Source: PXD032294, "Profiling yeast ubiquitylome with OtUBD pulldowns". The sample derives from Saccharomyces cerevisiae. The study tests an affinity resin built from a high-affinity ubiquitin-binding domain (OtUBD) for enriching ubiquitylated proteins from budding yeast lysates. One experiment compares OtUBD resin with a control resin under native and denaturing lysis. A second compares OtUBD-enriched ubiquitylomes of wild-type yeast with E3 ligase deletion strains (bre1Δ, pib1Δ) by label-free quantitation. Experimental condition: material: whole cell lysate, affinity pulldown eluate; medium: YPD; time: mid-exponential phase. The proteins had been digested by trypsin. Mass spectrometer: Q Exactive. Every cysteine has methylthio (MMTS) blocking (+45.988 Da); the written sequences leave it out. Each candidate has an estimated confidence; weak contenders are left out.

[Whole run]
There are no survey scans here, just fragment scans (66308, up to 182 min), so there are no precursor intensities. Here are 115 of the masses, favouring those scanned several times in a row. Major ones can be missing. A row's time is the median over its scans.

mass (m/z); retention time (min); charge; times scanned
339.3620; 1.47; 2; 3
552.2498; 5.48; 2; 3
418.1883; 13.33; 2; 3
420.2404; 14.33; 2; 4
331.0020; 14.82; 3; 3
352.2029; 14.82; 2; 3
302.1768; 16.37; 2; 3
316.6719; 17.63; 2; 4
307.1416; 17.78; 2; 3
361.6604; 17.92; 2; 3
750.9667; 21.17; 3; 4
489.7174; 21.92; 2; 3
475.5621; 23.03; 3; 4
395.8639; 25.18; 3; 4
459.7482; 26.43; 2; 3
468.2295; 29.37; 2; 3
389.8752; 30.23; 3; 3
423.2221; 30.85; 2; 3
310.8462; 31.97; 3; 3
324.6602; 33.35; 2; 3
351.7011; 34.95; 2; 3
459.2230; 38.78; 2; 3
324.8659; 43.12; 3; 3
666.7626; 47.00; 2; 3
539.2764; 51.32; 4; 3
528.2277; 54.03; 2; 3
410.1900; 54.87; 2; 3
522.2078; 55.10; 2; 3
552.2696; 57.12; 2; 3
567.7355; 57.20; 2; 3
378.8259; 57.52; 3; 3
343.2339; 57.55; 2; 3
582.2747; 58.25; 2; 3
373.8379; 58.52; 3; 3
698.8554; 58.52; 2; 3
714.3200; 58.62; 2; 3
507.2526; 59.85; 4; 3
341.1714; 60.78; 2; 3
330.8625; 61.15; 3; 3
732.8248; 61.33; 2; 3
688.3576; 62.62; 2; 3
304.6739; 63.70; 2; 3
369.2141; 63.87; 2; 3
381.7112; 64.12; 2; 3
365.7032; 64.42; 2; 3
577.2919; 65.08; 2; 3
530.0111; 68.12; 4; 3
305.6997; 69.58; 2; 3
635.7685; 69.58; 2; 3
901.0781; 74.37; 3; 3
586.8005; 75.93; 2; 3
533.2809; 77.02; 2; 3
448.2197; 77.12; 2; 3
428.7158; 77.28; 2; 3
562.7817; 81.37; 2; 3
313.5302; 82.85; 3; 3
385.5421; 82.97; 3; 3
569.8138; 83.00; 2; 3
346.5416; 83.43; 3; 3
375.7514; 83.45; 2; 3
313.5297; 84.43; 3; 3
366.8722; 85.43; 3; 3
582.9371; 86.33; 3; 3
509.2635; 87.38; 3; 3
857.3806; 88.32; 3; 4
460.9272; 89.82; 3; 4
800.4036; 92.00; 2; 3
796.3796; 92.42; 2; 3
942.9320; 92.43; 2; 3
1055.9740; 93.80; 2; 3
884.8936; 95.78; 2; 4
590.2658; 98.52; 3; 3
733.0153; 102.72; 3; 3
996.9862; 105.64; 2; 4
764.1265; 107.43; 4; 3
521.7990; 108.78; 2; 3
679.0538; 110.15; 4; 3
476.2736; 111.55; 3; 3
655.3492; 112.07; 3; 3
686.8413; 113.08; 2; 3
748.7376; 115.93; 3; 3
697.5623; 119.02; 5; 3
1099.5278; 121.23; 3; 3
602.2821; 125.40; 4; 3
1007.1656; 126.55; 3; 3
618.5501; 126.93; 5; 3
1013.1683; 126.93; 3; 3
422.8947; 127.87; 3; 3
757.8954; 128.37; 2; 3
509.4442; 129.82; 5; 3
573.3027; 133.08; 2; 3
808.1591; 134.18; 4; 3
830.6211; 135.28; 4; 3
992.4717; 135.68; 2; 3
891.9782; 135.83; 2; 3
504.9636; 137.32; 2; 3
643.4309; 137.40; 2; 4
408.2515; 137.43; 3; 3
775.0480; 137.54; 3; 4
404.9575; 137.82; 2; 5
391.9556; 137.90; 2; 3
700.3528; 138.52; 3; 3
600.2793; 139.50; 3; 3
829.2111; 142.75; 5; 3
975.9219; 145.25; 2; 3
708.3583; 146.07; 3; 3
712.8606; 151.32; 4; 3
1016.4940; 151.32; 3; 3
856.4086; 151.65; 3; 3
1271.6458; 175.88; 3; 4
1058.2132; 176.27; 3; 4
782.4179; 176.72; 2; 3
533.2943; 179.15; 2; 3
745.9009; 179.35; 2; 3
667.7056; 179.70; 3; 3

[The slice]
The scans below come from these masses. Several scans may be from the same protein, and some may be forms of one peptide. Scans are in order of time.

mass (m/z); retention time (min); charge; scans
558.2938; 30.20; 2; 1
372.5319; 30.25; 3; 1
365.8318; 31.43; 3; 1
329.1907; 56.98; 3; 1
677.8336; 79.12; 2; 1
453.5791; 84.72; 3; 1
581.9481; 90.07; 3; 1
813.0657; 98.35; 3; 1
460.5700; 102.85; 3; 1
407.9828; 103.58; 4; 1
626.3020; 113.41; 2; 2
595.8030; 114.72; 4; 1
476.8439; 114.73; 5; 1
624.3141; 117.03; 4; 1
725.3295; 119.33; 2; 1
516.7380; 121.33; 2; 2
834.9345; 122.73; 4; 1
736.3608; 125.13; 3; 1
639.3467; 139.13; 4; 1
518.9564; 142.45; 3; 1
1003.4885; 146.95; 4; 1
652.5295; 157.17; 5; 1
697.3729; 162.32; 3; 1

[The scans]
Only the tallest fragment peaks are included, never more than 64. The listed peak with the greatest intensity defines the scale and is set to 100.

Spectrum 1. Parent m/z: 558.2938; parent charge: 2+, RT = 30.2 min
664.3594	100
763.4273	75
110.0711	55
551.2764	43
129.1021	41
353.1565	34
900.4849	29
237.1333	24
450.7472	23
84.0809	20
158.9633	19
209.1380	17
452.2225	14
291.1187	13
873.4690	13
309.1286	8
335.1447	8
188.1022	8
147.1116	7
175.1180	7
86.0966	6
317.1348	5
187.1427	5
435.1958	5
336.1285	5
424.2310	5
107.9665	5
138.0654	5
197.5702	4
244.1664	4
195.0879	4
Ions assigned: 175.1180 = y1, 551.2764 = y5, 664.3594 = y6, 763.4273 = y7, 900.4849 = y8, 450.7472 = y8++, 353.1565 = b3, 452.2225 = b4, 335.1447 = b3-H2O, 336.1285 = b3-NH3, 435.1958 = b4-NH3, 188.1022 = a2, 424.2310 = a4, 209.1380 = internal HV-CO, 237.1333 = internal HV, 86.0966 = L/I immonium, 110.0711 = H immonium
Top hit: NTHVISTTSR
Estimated confidence: 99%
Also possible: none
Source protein: ATP-dependent helicase FUN30 (FUN30, P31380)

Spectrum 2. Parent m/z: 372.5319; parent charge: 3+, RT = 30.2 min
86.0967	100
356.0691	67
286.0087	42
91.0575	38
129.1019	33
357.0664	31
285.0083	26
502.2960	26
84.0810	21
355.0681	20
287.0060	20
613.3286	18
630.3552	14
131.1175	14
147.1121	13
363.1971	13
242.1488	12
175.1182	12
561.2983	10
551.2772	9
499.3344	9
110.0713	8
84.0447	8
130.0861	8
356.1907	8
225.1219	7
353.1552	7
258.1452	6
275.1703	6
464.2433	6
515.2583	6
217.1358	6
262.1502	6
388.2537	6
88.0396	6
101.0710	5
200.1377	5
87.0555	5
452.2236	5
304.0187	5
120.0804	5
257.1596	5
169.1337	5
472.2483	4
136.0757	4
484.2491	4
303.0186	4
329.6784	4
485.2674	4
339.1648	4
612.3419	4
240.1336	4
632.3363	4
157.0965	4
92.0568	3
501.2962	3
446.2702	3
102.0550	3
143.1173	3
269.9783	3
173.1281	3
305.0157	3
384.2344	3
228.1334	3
Same neutral mass as scan 1, in a different charge state and at about the same time. Shared peaks include scan 1's b3, b4, y1 and y5.
Ions assigned: 175.1182 = y1, 262.1502 = y2, 363.1971 = y3, 464.2433 = y4, 551.2772 = y5, 353.1552 = b3, 452.2236 = b4, 87.0555 = a1, 86.0967 = L/I immonium, 110.0713 = H immonium
Top hit: NTHVISTTSR
Estimated confidence: 99%
Also possible: none
Source protein: ATP-dependent helicase FUN30 (FUN30, P31380)

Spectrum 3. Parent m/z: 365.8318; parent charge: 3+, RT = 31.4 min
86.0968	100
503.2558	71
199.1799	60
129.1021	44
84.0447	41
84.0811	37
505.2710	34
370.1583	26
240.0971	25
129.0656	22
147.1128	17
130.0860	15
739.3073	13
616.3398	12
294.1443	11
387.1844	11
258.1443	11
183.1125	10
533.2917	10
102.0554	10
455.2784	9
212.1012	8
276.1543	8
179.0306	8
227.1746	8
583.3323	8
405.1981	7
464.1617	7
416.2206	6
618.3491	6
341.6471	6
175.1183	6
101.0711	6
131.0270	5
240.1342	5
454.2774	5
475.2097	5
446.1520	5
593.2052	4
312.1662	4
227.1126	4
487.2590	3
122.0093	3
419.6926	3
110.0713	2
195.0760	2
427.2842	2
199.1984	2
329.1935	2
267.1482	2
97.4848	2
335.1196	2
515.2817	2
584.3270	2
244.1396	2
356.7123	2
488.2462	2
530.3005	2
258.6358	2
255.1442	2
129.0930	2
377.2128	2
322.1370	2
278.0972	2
Ions assigned: 147.1128 = y1, 276.1543 = y2, 405.1981 = y3, 533.2917 = y4, 267.1482 = y4++, 341.6471 = y5++, 739.3073 = y6, 370.1583 = y6++, 419.6926 = y7++, 129.1021 = y1-H2O, 130.0860 = y1-NH3, 258.1443 = y2-H2O, 387.1844 = y3-H2O, 515.2817 = y4-H2O, 258.6358 = y4-NH3++, 475.2097 = y8-NH3++, 240.0971 = b2-H2O, 102.0554 = a1, 335.1196 = internal GCK, 464.1617 = internal GCKE, 84.0447 = E-H2O immonium, 84.0811 = K-NH3 immonium, 101.0711 = Q immonium
Top hit: EQVGCKEEK
Estimated confidence: 99%
Also possible: none
Source protein: Fructose-bisphosphate aldolase (FBA1, P14540)

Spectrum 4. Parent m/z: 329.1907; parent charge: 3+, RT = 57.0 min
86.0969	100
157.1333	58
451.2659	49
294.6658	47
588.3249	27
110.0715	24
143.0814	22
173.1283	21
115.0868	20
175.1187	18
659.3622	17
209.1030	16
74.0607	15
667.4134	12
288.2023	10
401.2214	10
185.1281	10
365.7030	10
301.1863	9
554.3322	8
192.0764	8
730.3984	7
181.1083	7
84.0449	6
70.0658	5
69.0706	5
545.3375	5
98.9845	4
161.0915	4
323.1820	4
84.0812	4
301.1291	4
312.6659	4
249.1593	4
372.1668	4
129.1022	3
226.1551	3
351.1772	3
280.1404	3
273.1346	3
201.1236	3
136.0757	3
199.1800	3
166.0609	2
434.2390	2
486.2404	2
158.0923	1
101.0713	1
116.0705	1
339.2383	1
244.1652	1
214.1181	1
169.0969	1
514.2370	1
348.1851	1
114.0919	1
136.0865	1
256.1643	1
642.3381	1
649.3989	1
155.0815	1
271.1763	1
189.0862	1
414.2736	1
Ions assigned: 175.1187 = y1, 288.2023 = y2, 451.2659 = y3, 588.3249 = y4, 294.6658 = y4++, 659.3622 = y5, 730.3984 = y6, 365.7030 = y6++, 401.2214 = y7++, 185.1281 = b2, 256.1643 = b3, 158.0923 = y1-NH3, 271.1763 = y2-NH3, 434.2390 = y3-NH3, 642.3381 = y5-NH3, 157.1333 = a2, 115.0868 = internal AA-CO, 143.0814 = internal AA, 181.1083 = internal AH-CO, 209.1030 = internal AH, 214.1181 = internal AAA, 273.1346 = internal HY-CO, 280.1404 = internal AAH, 301.1291 = internal HY, 351.1772 = internal AAAH, 372.1668 = internal AHY, 86.0969 = L/I immonium, 110.0715 = H immonium, 136.0757 = Y immonium
Top hit: AIAAAHYIR
Estimated confidence: 99%
Also possible: none
Source protein: Fructose-bisphosphate aldolase (FBA1, P14540)

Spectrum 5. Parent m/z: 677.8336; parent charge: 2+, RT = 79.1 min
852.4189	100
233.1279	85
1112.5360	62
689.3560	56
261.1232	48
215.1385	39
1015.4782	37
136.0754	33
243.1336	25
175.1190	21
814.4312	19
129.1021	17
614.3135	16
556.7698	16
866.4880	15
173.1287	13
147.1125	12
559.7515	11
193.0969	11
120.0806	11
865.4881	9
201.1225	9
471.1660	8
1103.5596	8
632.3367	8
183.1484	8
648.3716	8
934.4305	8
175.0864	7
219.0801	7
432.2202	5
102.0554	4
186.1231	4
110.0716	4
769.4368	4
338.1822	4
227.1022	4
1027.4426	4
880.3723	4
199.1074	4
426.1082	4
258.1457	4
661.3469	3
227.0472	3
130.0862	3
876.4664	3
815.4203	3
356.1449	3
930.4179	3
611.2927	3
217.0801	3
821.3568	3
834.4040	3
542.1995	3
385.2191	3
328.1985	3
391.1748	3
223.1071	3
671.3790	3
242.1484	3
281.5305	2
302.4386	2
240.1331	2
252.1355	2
Ions assigned: 175.1190 = y1, 432.2202 = y3, 632.3367 = y5, 689.3560 = y6, 852.4189 = y7, 1015.4782 = y8, 1112.5360 = y9, 556.7698 = y9++, 243.1336 = b2, 834.4040 = y7-H2O, 215.1385 = a2, 173.1287 = internal SL-CO, 199.1074 = internal EP-CO, 201.1225 = internal SL, 227.1022 = internal EP, 233.1279 = internal PY-CO, 240.1331 = internal GSL-H2O, 242.1484 = internal LQ, 258.1457 = internal GSL, 261.1232 = internal PY, 102.0554 = E immonium, 136.0754 = Y immonium
Top hit: IEPYYGSLQER
Estimated confidence: 99%
Also possible: none
Source protein: ATP-dependent helicase FUN30 (FUN30, P31380)

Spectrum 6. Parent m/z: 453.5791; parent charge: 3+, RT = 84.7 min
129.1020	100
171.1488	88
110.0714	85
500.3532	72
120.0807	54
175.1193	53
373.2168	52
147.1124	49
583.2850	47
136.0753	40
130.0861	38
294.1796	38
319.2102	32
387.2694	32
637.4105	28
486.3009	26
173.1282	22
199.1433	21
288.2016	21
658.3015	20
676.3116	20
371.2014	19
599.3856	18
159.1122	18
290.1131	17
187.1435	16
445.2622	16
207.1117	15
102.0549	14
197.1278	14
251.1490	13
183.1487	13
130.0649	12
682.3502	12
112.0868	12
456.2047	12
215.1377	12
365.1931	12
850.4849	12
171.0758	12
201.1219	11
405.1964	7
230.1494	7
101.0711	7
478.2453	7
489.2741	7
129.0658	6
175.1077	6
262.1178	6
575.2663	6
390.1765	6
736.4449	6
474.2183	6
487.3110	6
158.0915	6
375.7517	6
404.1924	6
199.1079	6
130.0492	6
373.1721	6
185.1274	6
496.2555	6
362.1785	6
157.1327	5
Ions assigned: no ion series assigned
Top hit: no confident match

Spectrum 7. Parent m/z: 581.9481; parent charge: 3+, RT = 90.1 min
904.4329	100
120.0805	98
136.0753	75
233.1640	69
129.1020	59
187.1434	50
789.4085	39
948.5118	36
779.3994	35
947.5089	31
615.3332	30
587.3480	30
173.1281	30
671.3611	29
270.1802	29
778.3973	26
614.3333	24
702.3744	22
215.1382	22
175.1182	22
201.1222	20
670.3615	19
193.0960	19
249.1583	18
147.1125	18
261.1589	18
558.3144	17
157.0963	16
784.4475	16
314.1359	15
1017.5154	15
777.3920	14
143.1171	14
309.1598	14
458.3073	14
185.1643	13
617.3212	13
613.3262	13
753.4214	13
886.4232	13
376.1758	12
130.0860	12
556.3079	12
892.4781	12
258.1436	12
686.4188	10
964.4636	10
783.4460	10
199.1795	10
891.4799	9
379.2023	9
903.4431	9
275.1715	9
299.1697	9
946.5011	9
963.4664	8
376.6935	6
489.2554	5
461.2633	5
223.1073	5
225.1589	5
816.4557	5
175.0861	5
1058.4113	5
Ions assigned: 147.1125 = y1, 275.1715 = y2, 686.4188 = y6, 964.4636 = y8, 376.1758 = b3, 489.2554 = b4, 617.3212 = b5, 309.1598 = b5++, 1058.4113 = b8, 129.1020 = y1-H2O, 130.0860 = y1-NH3, 258.1436 = y2-NH3, 556.3079 = y5-NH3, 461.2633 = a4, 136.0753 = Y immonium
Top hit: HTHIQYCELNAIQK
Estimated confidence: 99%
Also possible: none
Source protein: ATP-dependent helicase FUN30 (FUN30, P31380)

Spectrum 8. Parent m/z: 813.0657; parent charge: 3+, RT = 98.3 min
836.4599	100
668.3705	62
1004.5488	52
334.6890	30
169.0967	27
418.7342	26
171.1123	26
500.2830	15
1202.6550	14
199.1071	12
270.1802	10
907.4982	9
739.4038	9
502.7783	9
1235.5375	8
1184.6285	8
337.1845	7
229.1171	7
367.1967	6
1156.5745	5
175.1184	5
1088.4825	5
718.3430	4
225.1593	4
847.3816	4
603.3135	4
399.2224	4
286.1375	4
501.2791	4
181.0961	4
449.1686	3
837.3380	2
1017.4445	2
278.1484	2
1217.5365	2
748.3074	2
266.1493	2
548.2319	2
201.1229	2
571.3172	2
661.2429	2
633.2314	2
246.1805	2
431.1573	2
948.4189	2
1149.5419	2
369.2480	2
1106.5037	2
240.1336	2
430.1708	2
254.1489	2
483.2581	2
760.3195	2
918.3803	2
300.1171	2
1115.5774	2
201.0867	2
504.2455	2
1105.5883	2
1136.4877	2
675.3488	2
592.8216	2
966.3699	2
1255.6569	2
Ions assigned: 175.1184 = y1, 500.2830 = y4, 571.3172 = y5, 668.3705 = y6, 334.6890 = y6++, 739.4038 = y7, 836.4599 = y8, 418.7342 = y8++, 907.4982 = y9, 1004.5488 = y10, 502.7783 = y10++, 1105.5883 = y11, 1202.6550 = y12, 171.1123 = b2, 270.1802 = b3, 399.2224 = b4, 603.3135 = b6, 718.3430 = b7, 847.3816 = b8, 1106.5037 = b11, 1235.5375 = b12, 483.2581 = y4-NH3, 1184.6285 = y12-H2O, 592.8216 = y12-H2O++, 1017.4445 = b10-H2O, 1088.4825 = b11-H2O, 1217.5365 = b12-H2O, 169.0967 = internal PA, 181.0961 = internal PT-H2O, 199.1071 = internal PT, 201.0867 = internal AE, 201.1229 = internal VE-CO, 229.1171 = internal VE, 240.1336 = internal APA, 266.1493 = internal PAP, 286.1375 = internal VEG, 337.1845 = internal PAPA, 367.1967 = internal PTPA, 449.1686 = internal EGFD
Top hit: AVVEGFDETSAEPTPAPAPAPVER
Estimated confidence: 99%
Also possible: none
Source protein: ATP-dependent helicase FUN30 (FUN30, P31380)

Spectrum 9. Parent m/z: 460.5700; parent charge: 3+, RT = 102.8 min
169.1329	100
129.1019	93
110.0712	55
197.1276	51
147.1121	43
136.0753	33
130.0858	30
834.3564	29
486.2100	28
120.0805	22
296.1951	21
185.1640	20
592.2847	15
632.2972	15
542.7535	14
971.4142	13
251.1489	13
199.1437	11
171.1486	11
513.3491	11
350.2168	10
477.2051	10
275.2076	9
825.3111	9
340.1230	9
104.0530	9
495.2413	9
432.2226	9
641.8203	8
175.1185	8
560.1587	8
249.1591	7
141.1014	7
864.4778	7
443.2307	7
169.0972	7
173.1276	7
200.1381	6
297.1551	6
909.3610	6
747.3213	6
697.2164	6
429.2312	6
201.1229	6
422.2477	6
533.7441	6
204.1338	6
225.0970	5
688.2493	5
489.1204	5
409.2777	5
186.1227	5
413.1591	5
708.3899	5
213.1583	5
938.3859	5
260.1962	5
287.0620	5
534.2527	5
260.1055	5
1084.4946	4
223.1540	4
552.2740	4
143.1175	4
Ions assigned: 147.1121 = y1, 275.2076 = y2, 495.2413 = y4, 632.2972 = y5, 747.3213 = y6, 834.3564 = y7, 971.4142 = y8, 486.2100 = y8++, 1084.4946 = y9, 542.7535 = y9++, 592.2847 = y10++, 641.8203 = y11++, 197.1276 = b2, 296.1951 = b3, 409.2777 = b4, 443.2307 = b8++, 129.1019 = y1-H2O, 130.0858 = y1-NH3, 477.2051 = y8-H2O++, 533.7441 = y9-H2O++, 169.1329 = a2, 171.1486 = internal VV-CO, 185.1640 = internal VL-CO, 199.1437 = internal VV, 200.1381 = internal AK, 213.1583 = internal VL, 223.1540 = internal LH-CO, 225.0970 = internal HS, 251.1489 = internal LH, 287.0620 = internal HC, 340.1230 = internal HSD, 350.2168 = internal VLH, 489.1204 = internal SDHC, 110.0712 = H immonium
Top hit: PVVLHSDHCAKK
Estimated confidence: 99%
Also possible: none
Source protein: Fructose-bisphosphate aldolase (FBA1, P14540)

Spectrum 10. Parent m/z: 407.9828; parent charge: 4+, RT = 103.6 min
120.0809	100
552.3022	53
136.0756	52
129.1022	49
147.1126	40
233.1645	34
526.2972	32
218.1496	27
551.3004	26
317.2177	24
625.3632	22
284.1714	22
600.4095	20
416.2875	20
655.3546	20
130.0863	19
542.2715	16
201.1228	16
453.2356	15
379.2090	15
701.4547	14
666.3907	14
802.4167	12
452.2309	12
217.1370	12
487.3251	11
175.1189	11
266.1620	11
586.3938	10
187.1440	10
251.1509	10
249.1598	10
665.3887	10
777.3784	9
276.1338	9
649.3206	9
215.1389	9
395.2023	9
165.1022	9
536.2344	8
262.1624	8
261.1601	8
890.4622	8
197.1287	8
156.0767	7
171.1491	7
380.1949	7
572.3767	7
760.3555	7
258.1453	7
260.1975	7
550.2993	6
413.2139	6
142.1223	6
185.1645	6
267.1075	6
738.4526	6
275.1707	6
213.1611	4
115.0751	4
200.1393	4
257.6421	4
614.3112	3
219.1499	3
Ions assigned: 147.1126 = y1, 284.1714 = y2, 413.2139 = y3, 526.2972 = y4, 625.3632 = y5, 738.4526 = y6, 649.3206 = b5, 890.4622 = b7, 129.1022 = y1-H2O, 130.0863 = y1-NH3, 266.1620 = y2-H2O, 395.2023 = y3-H2O, 249.1598 = a2, 380.1949 = internal LEH, 536.2344 = internal YDKE, 136.0756 = Y immonium
Top hit: IYDKEIQIVLEHK with an M+1 precursor
Estimated confidence: 99%
Also possible: none
Source protein: ATP-dependent helicase FUN30 (FUN30, P31380)

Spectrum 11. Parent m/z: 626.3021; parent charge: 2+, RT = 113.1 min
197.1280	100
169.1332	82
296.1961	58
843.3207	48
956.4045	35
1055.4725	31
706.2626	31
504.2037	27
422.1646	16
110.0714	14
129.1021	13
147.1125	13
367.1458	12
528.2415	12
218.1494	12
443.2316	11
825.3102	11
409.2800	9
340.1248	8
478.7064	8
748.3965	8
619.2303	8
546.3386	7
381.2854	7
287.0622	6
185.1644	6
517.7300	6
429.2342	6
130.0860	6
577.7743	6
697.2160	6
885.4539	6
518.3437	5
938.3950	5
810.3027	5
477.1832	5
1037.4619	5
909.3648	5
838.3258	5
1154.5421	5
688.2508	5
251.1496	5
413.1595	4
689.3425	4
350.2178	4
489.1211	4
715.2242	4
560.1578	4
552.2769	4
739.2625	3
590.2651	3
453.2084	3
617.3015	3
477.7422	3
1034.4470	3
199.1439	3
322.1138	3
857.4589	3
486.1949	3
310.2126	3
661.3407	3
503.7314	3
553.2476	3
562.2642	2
Compared with scan 9, this peptide measures about 128.10 Da lighter. The peaks in common include scan 9's b2, b3, b4, b8++ and y1. Moved by the same mass: that scan's y4 to 367.1458 (y3 here), y5 to 504.2037 (y4 here), y6 to 619.2303 (y5 here), y7 to 706.2626 (y6 here), y8 to 843.3207 (y7 here).
Ions assigned: 147.1125 = y1, 218.1494 = y2, 367.1458 = y3, 504.2037 = y4, 619.2303 = y5, 706.2626 = y6, 843.3207 = y7, 422.1646 = y7++, 956.4045 = y8, 478.7064 = y8++, 1055.4725 = y9, 528.2415 = y9++, 1154.5421 = y10, 577.7743 = y10++, 197.1280 = b2, 296.1961 = b3, 409.2800 = b4, 546.3386 = b5, 748.3965 = b7, 885.4539 = b8, 443.2316 = b8++, 1034.4470 = b9, 517.7300 = b9++, 553.2476 = b10++, 129.1021 = y1-H2O, 130.0860 = y1-NH3, 486.1949 = y4-H2O, 688.2508 = y6-H2O, 825.3102 = y7-H2O, 413.1595 = y7-H2O++, 938.3950 = y8-H2O, 1037.4619 = y9-H2O, 169.1332 = a2, 381.2854 = a4, 518.3437 = a5, 857.4589 = a8, 617.3015 = prec-H2O++, 199.1439 = internal VV, 251.1496 = internal LH, 287.0622 = internal HC, 322.1138 = internal HSD-H2O, 340.1248 = internal HSD, 350.2178 = internal VLH, 453.2084 = internal LHSD, 477.1832 = internal HSDH, 489.1211 = internal SDHC, 110.0714 = H immonium
Top hit: PVVLHSDHCAK
Estimated confidence: 99%
Also possible: none
Source protein: Fructose-bisphosphate aldolase (FBA1, P14540)

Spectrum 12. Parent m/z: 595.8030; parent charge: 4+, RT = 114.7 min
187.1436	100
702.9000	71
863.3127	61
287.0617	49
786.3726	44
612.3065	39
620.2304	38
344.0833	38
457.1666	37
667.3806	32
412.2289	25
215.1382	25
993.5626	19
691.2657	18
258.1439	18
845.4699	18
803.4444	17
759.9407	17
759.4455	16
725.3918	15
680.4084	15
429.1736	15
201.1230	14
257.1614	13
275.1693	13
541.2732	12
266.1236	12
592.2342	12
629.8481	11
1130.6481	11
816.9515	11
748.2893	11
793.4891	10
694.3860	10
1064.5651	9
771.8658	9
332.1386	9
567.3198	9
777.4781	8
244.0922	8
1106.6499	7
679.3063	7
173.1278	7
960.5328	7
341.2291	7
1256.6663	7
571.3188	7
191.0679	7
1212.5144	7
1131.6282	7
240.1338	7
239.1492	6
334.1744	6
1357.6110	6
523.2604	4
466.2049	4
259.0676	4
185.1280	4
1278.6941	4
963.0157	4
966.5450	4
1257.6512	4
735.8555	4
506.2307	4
Ions assigned: 275.1693 = y2, 412.2289 = y3, 541.2732 = y4, 612.3065 = y5, 725.3918 = y6, 1064.5651 = y9, 667.3806 = y11++, 702.9000 = y12++, 759.4455 = y13++, 816.9515 = y14++, 845.4699 = y15++, 287.0617 = b2, 344.0833 = b3, 457.1666 = b4, 620.2304 = b5, 691.2657 = b6, 748.2893 = b7, 863.3127 = b8, 771.8658 = b14++, 257.1614 = y2-H2O, 258.1439 = y2-NH3, 523.2604 = y4-H2O, 694.3860 = y12-NH3++, 259.0676 = a2, 429.1736 = a4, 592.2342 = a5, 185.1280 = internal IA, 244.0922 = internal AGD, 266.1236 = internal HQ, 334.1744 = internal GLY, 341.2291 = internal ALR, 466.2049 = internal AEHQ, 759.9407 = y13++ 13C
Top hit: CHGLYAGDIALRPEILAEHQK
Estimated confidence: 99%
Also possible: none
Source protein: Fructose-bisphosphate aldolase (FBA1, P14540)

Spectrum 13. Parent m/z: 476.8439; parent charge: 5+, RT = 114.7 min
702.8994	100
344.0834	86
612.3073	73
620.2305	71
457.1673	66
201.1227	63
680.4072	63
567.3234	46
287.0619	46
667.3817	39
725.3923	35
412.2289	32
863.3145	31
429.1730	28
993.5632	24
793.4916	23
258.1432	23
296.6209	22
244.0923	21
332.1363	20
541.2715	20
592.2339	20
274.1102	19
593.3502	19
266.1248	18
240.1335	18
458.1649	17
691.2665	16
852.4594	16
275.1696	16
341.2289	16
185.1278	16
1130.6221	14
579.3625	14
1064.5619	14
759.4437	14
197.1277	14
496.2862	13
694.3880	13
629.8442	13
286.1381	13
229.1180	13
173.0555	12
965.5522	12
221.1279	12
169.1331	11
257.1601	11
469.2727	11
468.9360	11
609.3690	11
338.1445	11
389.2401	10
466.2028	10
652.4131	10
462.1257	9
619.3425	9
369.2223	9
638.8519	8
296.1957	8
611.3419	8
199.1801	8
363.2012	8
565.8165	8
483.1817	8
The same neutral mass as scan 12, at another charge and at about the same time. Shared peaks include scan 12's y3, y4, y5, y6, y9, y11++, y12++ and y13++.
Ions assigned: 275.1696 = y2, 412.2289 = y3, 541.2715 = y4, 612.3073 = y5, 725.3923 = y6, 363.2012 = y6++, 1064.5619 = y9, 667.3817 = y11++, 702.8994 = y12++, 468.9360 = y12+++, 759.4437 = y13++, 287.0619 = b2, 344.0834 = b3, 457.1673 = b4, 620.2305 = b5, 691.2665 = b6, 863.3145 = b8, 257.1601 = y2-H2O, 258.1432 = y2-NH3, 694.3880 = y12-NH3++, 429.1730 = a4, 592.2339 = a5, 173.0555 = internal GD, 185.1278 = internal IA, 201.1227 = internal DI-CO, 229.1180 = internal DI, 244.0923 = internal AGD, 266.1248 = internal HQ, 286.1381 = internal GDI, 338.1445 = internal AEH, 341.2289 = internal ALR, 466.2028 = internal AEHQ, 496.2862 = internal LRPE, 469.2727 = y12+++ 13C
Top hit: CHGLYAGDIALRPEILAEHQK
Estimated confidence: 99%
Also possible: none
Source protein: Fructose-bisphosphate aldolase (FBA1, P14540)

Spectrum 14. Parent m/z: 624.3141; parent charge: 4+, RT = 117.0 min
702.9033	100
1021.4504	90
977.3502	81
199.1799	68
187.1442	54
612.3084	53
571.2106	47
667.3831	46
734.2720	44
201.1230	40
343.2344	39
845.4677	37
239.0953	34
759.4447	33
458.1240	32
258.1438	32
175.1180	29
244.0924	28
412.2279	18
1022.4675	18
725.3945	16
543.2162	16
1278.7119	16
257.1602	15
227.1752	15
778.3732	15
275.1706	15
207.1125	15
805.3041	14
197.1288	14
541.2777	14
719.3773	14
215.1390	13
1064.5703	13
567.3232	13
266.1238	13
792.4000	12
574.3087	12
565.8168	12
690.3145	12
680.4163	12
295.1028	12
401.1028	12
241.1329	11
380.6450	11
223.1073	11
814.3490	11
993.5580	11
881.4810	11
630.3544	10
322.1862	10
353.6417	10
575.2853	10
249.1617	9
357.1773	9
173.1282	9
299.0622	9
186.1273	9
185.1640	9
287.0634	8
Against scan 13, the neutral mass is about 114.04 Da heavier. Recurring here: that scan's y3, y4, y5, y6, y9, y11++, y12++ and y13++. Moved by the same mass: that scan's b2 to 401.1028 (b3 here), b3 to 458.1240 (b4 here), b4 to 571.2106 (b5 here), b5 to 734.2720 (b6 here), b6 to 805.3041 (b7 here).
Ions assigned: 275.1706 = y2, 412.2279 = y3, 541.2777 = y4, 612.3084 = y5, 725.3945 = y6, 1064.5703 = y9, 667.3831 = y11++, 702.9033 = y12++, 759.4447 = y13++, 845.4677 = y15++, 401.1028 = b3, 458.1240 = b4, 571.2106 = b5, 734.2720 = b6, 805.3041 = b7, 977.3502 = b9, 257.1602 = y2-H2O, 258.1438 = y2-NH3, 543.2162 = a5, 199.1799 = internal IL-CO, 227.1752 = internal IL, 244.0924 = internal AGD, 266.1238 = internal HQ, 287.0634 = internal CH, 357.1773 = internal AGDI
Top hit: NCHGLYAGDIALRPEILAEHQK
Estimated confidence: 99%
Also possible: none
Source protein: Fructose-bisphosphate aldolase (FBA1, P14540)

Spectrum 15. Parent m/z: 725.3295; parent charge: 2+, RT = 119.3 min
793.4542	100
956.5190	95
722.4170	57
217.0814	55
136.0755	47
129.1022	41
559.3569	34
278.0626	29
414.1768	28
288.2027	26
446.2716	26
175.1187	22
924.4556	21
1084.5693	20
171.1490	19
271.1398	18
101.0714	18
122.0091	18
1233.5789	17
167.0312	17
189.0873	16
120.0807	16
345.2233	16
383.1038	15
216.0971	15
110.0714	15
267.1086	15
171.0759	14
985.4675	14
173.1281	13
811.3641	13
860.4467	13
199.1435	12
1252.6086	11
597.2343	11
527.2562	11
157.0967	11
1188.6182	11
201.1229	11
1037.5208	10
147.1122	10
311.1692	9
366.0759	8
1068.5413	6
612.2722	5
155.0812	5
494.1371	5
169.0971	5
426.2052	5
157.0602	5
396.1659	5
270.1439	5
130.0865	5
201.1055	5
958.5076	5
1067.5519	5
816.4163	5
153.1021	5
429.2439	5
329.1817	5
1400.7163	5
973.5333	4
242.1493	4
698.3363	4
Ions assigned: 175.1187 = y1, 288.2027 = y2, 345.2233 = y3, 446.2716 = y4, 559.3569 = y5, 722.4170 = y6, 793.4542 = y7, 956.5190 = y8, 1084.5693 = y9, 1233.5789 = y10, 217.0814 = b2, 366.0759 = b3, 494.1371 = b4, 429.2439 = y4-NH3, 1067.5519 = y9-NH3, 189.0873 = a2, 278.0626 = internal CQ, 101.0714 = Q immonium, 136.0755 = Y immonium
Top hit: TDCQYAYLTGIR
Estimated confidence: 99%
Also possible: none
Source protein: Fructose-bisphosphate aldolase (FBA1, P14540)

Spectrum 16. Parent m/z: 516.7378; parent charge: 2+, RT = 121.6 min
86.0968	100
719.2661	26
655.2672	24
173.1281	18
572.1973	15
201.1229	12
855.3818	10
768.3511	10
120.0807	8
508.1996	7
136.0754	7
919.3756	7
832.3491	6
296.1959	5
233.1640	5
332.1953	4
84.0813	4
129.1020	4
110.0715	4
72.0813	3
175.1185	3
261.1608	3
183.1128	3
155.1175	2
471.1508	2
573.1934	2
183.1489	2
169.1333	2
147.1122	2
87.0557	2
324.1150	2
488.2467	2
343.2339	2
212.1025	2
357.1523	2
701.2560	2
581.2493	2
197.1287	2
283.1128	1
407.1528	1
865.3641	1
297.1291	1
Ions assigned: 175.1185 = y1, 324.1150 = y2, 471.1508 = y3, 572.1973 = y4, 719.2661 = y5, 832.3491 = y6, 919.3756 = y7, 201.1229 = b2, 407.1528 = y3-CH4SO, 508.1996 = y4-CH4SO, 655.2672 = y5-CH4SO, 701.2560 = y5-H2O, 768.3511 = y6-CH4SO, 855.3818 = y7-CH4SO, 183.1128 = b2-H2O, 296.1959 = b3-H2O, 173.1281 = a2, 233.1640 = internal IF-CO, 261.1608 = internal IF, 86.0968 = L/I immonium, 120.0807 = F immonium
Top hit: LSIFTM(+15.99)CR
Estimated confidence: 99%
Also possible: none
Source protein: Cell membrane protein YLR413W (YLR413W, Q06689)

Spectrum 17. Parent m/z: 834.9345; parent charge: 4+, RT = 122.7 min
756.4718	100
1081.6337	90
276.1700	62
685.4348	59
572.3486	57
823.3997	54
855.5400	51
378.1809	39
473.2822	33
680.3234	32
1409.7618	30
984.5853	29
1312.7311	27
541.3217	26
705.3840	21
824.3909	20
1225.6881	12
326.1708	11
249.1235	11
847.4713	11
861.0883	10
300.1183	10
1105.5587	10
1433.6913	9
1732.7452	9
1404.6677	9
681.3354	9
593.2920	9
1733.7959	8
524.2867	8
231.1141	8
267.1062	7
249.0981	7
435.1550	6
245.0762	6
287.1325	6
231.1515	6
Ions assigned: 473.2822 = y4, 572.3486 = y5, 685.4348 = y6, 756.4718 = y7, 855.5400 = y8, 984.5853 = y9, 1081.6337 = y10, 541.3217 = y10++, 1225.6881 = y12, 1312.7311 = y13, 1409.7618 = y14, 705.3840 = y14++, 249.1235 = b2, 524.2867 = b4, 823.3997 = b7, 861.0883 = b25+++, 231.1141 = b2-H2O, 378.1809 = b3-H2O, 276.1700 = internal FK, 300.1183 = internal PSD, 326.1708 = internal PEV
Top hit: FTFKPSDPSEGAHTSKPLPSGSPEVALVNLAR
Estimated confidence: 90%
Also possible: none
Source protein: ATP-dependent helicase FUN30 (FUN30, P31380)

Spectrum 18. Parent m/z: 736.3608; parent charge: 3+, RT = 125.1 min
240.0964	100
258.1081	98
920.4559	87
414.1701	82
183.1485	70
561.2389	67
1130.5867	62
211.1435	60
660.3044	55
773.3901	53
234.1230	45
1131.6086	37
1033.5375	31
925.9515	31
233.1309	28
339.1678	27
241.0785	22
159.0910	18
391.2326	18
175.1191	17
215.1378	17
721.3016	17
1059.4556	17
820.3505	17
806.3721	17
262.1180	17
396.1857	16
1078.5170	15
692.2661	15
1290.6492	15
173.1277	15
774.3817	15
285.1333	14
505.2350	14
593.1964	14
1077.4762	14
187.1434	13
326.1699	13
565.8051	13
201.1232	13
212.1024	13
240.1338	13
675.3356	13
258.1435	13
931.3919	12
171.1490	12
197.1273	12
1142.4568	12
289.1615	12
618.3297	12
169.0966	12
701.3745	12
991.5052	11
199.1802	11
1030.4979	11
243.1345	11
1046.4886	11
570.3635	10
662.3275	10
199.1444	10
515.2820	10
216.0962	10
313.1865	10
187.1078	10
Ions assigned: 414.1701 = y5, 561.2389 = y6, 660.3044 = y7, 773.3901 = y8, 920.4559 = y9, 1033.5375 = y10, 1130.5867 = y11, 565.8051 = y11++, 925.9515 = y17++, 258.1081 = b2, 1077.4762 = b9, 774.3817 = b13++, 1030.4979 = y19-H2O++, 240.0964 = b2-H2O, 241.0785 = b2-NH3, 339.1678 = b3-H2O, 396.1857 = b4-H2O, 1059.4556 = b9-H2O, 183.1485 = internal PL-CO, 211.1435 = internal PL, 240.1338 = internal KE-H2O, 258.1435 = internal KE, 285.1333 = internal FH, 515.2820 = internal KEEK, 570.3635 = internal PLFLV
Top hit: EQVGCKEEKPLFLVFHGGSG
Estimated confidence: 90%
Also possible: none
Source protein: Fructose-bisphosphate aldolase (FBA1, P14540)

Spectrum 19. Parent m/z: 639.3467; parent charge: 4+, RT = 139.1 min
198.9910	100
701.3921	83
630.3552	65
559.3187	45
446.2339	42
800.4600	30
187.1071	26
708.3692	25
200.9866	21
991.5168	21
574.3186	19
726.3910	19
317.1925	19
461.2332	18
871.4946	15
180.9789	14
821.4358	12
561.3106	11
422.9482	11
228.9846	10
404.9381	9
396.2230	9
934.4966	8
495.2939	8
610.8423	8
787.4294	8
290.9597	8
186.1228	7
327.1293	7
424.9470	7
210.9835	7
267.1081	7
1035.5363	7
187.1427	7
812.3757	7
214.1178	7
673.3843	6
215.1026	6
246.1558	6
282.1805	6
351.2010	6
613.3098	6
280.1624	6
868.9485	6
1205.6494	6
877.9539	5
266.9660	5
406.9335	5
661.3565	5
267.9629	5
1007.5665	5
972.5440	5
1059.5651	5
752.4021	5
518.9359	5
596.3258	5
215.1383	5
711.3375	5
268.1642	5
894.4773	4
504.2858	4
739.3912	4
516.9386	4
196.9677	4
Ions assigned: 246.1558 = y2, 317.1925 = y3, 446.2339 = y4, 559.3187 = y5, 280.1624 = y5++, 630.3552 = y6, 701.3921 = y7, 351.2010 = y7++, 800.4600 = y8, 871.4946 = y9, 972.5440 = y10, 267.1081 = b2, 613.3098 = b5, 726.3910 = b6, 894.4773 = b8, 1007.5665 = b9, 504.2858 = b9++, 561.3106 = b10++, 610.8423 = b11++, 877.9539 = b17++, 739.3912 = b14-H2O++, 868.9485 = b17-H2O++, 186.1228 = internal NV-CO, 214.1178 = internal NV, 282.1805 = internal AIP, 396.2230 = internal PAIN, 495.2939 = internal PAINV
Top hit: EHKFAIPAINVTSSSTAVAALEAAR
Estimated confidence: 99%
Also possible: none
Source protein: Fructose-bisphosphate aldolase (FBA1, P14540)

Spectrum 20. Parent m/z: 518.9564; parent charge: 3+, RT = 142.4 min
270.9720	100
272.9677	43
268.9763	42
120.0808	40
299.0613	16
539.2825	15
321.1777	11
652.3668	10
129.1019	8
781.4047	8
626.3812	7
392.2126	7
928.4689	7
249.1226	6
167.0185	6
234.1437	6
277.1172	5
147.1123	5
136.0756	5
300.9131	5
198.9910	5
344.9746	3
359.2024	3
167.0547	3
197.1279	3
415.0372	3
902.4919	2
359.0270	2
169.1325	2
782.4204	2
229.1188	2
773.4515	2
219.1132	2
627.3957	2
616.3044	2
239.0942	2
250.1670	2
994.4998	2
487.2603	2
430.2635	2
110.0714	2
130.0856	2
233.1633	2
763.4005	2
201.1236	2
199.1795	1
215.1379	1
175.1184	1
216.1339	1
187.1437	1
Ions assigned: 147.1123 = y1, 234.1437 = y2, 321.1777 = y3, 392.2126 = y4, 539.2825 = y5, 652.3668 = y6, 781.4047 = y7, 928.4689 = y8, 430.2635 = b4, 626.3812 = b6, 773.4515 = b7, 902.4919 = b8, 129.1019 = y1-H2O, 130.0856 = y1-NH3, 216.1339 = y2-H2O, 763.4005 = y7-H2O, 120.0808 = F immonium
Top hit: TKLSPVFELFASSK with an M+1 precursor
Estimated confidence: 95%
Also possible: none
Source protein: Cell membrane protein YLR413W (YLR413W, Q06689)

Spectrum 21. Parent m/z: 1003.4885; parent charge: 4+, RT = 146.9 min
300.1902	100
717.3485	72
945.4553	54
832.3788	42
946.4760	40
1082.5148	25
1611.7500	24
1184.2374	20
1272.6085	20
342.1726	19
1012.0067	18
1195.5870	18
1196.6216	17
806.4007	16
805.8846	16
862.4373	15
Ions assigned: 717.3485 = y6, 832.3788 = y7, 945.4553 = y8, 1082.5148 = y9, 1195.5870 = y10, 805.8846 = y14++, 862.4373 = y15++, 1272.6085 = y22++, 300.1902 = b3, 342.1726 = internal NNI
Top hit: SIVYNNIEGSDFKPYM(+15.99)DALNIGKDDLHLDGELQDR
Estimated confidence: 90%
Also possible: none
Source protein: Cell membrane protein YLR413W (YLR413W, Q06689)

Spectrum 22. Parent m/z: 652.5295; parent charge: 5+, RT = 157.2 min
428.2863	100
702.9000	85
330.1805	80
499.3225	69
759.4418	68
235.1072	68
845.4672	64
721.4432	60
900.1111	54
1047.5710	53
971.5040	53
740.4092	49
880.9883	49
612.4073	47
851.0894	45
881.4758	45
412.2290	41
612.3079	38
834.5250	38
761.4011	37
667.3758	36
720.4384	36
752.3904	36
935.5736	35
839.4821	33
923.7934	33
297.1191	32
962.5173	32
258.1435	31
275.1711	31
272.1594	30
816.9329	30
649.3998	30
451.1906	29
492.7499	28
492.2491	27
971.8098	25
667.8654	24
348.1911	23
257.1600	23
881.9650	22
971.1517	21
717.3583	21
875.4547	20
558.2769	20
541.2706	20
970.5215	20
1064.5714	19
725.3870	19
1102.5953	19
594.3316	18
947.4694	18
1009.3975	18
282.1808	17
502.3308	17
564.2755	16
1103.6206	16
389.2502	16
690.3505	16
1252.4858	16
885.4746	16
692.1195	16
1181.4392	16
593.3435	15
Compared with scan 14, this peptide measures about 764.38 Da heavier. The peaks in common include that scan's y4, y5, y6, y9, y11++, y12++, y13++ and y15++.
Ions assigned: 275.1711 = y2, 412.2290 = y3, 541.2706 = y4, 612.3079 = y5, 725.3870 = y6, 1064.5714 = y9, 667.3758 = y11++, 702.9000 = y12++, 759.4418 = y13++, 845.4672 = y15++, 880.9883 = y16++, 962.5173 = y17++, 1047.5710 = y19++, 851.0894 = y23+++, 900.1111 = y24+++, 923.7934 = y25+++, 947.4694 = y26+++, 971.1517 = y27+++, 235.1072 = b2, 348.1911 = b3, 257.1600 = y2-H2O, 258.1435 = y2-NH3, 330.1805 = b3-H2O, 272.1594 = internal SIA
Top hit: FSIAAAFGNCHGLYAGDIALRPEILAEHQK
Estimated confidence: 99%
Also possible: none
Source protein: Fructose-bisphosphate aldolase (FBA1, P14540)

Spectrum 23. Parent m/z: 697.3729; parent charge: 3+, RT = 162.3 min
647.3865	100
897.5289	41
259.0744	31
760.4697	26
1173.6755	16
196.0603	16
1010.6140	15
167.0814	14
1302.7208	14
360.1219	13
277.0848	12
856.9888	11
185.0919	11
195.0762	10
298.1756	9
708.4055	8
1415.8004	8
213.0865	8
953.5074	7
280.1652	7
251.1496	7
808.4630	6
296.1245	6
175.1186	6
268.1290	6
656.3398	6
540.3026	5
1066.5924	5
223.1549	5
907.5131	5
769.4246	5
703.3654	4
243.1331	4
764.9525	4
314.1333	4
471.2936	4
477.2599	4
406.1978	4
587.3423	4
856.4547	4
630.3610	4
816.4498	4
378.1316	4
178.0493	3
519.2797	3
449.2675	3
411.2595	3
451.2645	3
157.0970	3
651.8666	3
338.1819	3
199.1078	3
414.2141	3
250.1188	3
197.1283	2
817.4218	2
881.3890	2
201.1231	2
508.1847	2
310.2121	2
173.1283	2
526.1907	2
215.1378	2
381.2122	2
Ions assigned: 175.1186 = y1, 338.1819 = y2, 451.2645 = y3, 647.3865 = y5, 760.4697 = y6, 897.5289 = y7, 449.2675 = y7++, 1010.6140 = y8, 1173.6755 = y9, 587.3423 = y9++, 1302.7208 = y10, 651.8666 = y10++, 1415.8004 = y11, 708.4055 = y11++, 764.9525 = y12++, 808.4630 = y13++, 856.9888 = y14++, 907.5131 = y15++, 277.0848 = b2, 378.1316 = b3, 630.3610 = y5-NH3, 213.0865 = b2-CH4SO, 259.0744 = b2-H2O, 314.1333 = b3-CH4SO, 360.1219 = b3-H2O, 157.0970 = internal PS-CO, 167.0814 = internal PS-H2O, 173.1283 = internal SI-CO, 185.0919 = internal PS, 197.1283 = internal PV, 199.1078 = internal TP, 201.1231 = internal SI, 215.1378 = internal LE-CO, 223.1549 = internal LH-CO, 243.1331 = internal LE, 251.1496 = internal LH, 280.1652 = internal PSI-H2O, 298.1756 = internal PSI, 310.2121 = internal IPV, 406.1978 = internal LEY, 411.2595 = internal PSIL, 414.2141 = internal YLH, 519.2797 = internal ILEY, 540.3026 = internal PSILE, 703.3654 = internal PSILEY
Top hit: EM(+15.99)TPSILEYLHIPVIYR
Estimated confidence: 99%
Also possible: none
Source protein: Cell membrane protein YLR413W (YLR413W, Q06689)

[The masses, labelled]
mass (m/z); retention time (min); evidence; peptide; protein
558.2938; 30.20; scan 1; NTHVISTTSR; FUN30
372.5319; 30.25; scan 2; NTHVISTTSR; FUN30
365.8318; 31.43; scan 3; EQVGCKEEK; FBA1
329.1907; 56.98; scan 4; AIAAAHYIR; FBA1
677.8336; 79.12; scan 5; IEPYYGSLQER; FUN30
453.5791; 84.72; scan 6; no label; -
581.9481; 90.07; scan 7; HTHIQYCELNAIQK; FUN30
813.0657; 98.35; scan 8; AVVEGFDETSAEPTPAPAPAPVER; FUN30
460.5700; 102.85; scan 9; PVVLHSDHCAKK; FBA1
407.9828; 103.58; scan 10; IYDKEIQIVLEHK with an M+1 precursor; FUN30
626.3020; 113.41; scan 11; PVVLHSDHCAK; FBA1
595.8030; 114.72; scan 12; CHGLYAGDIALRPEILAEHQK; FBA1
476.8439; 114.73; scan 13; CHGLYAGDIALRPEILAEHQK; FBA1
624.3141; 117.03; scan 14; NCHGLYAGDIALRPEILAEHQK; FBA1
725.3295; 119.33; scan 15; TDCQYAYLTGIR; FBA1
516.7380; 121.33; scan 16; LSIFTM(+15.99)CR; YLR413W
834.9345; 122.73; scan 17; FTFKPSDPSEGAHTSKPLPSGSPEVALVNLAR; FUN30
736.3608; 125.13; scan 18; EQVGCKEEKPLFLVFHGGSG; FBA1
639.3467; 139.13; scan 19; EHKFAIPAINVTSSSTAVAALEAAR; FBA1
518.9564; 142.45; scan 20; TKLSPVFELFASSK with an M+1 precursor; YLR413W
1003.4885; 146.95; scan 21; SIVYNNIEGSDFKPYM(+15.99)DALNIGKDDLHLDGELQDR; YLR413W
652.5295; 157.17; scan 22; FSIAAAFGNCHGLYAGDIALRPEILAEHQK; FBA1
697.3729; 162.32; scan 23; EM(+15.99)TPSILEYLHIPVIYR; YLR413W

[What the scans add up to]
- Scans 1, 2, 5, 7, 8, 10 and 17: 6 peptides of ATP-dependent helicase FUN30 (FUN30, P31380). These scans cover residues 49-80, 442-465, 540-549, 648-658, 814-827 and 829-841 of its 1131 residues.
- Scans 3, 4, 9, 11, 12, 13, 14, 15, 18, 19 and 22: 10 peptides of Fructose-bisphosphate aldolase (FBA1, P14540). These scans cover residues 28-52, 87-95, 104-115, 217-246, 250-269 and 290-301 of its 359 residues.
- Scans 16, 20, 21 and 23: 4 peptides of Cell membrane protein YLR413W (YLR413W, Q06689). These scans cover residues 201-214, 440-464 and 487-521 of its 675 residues.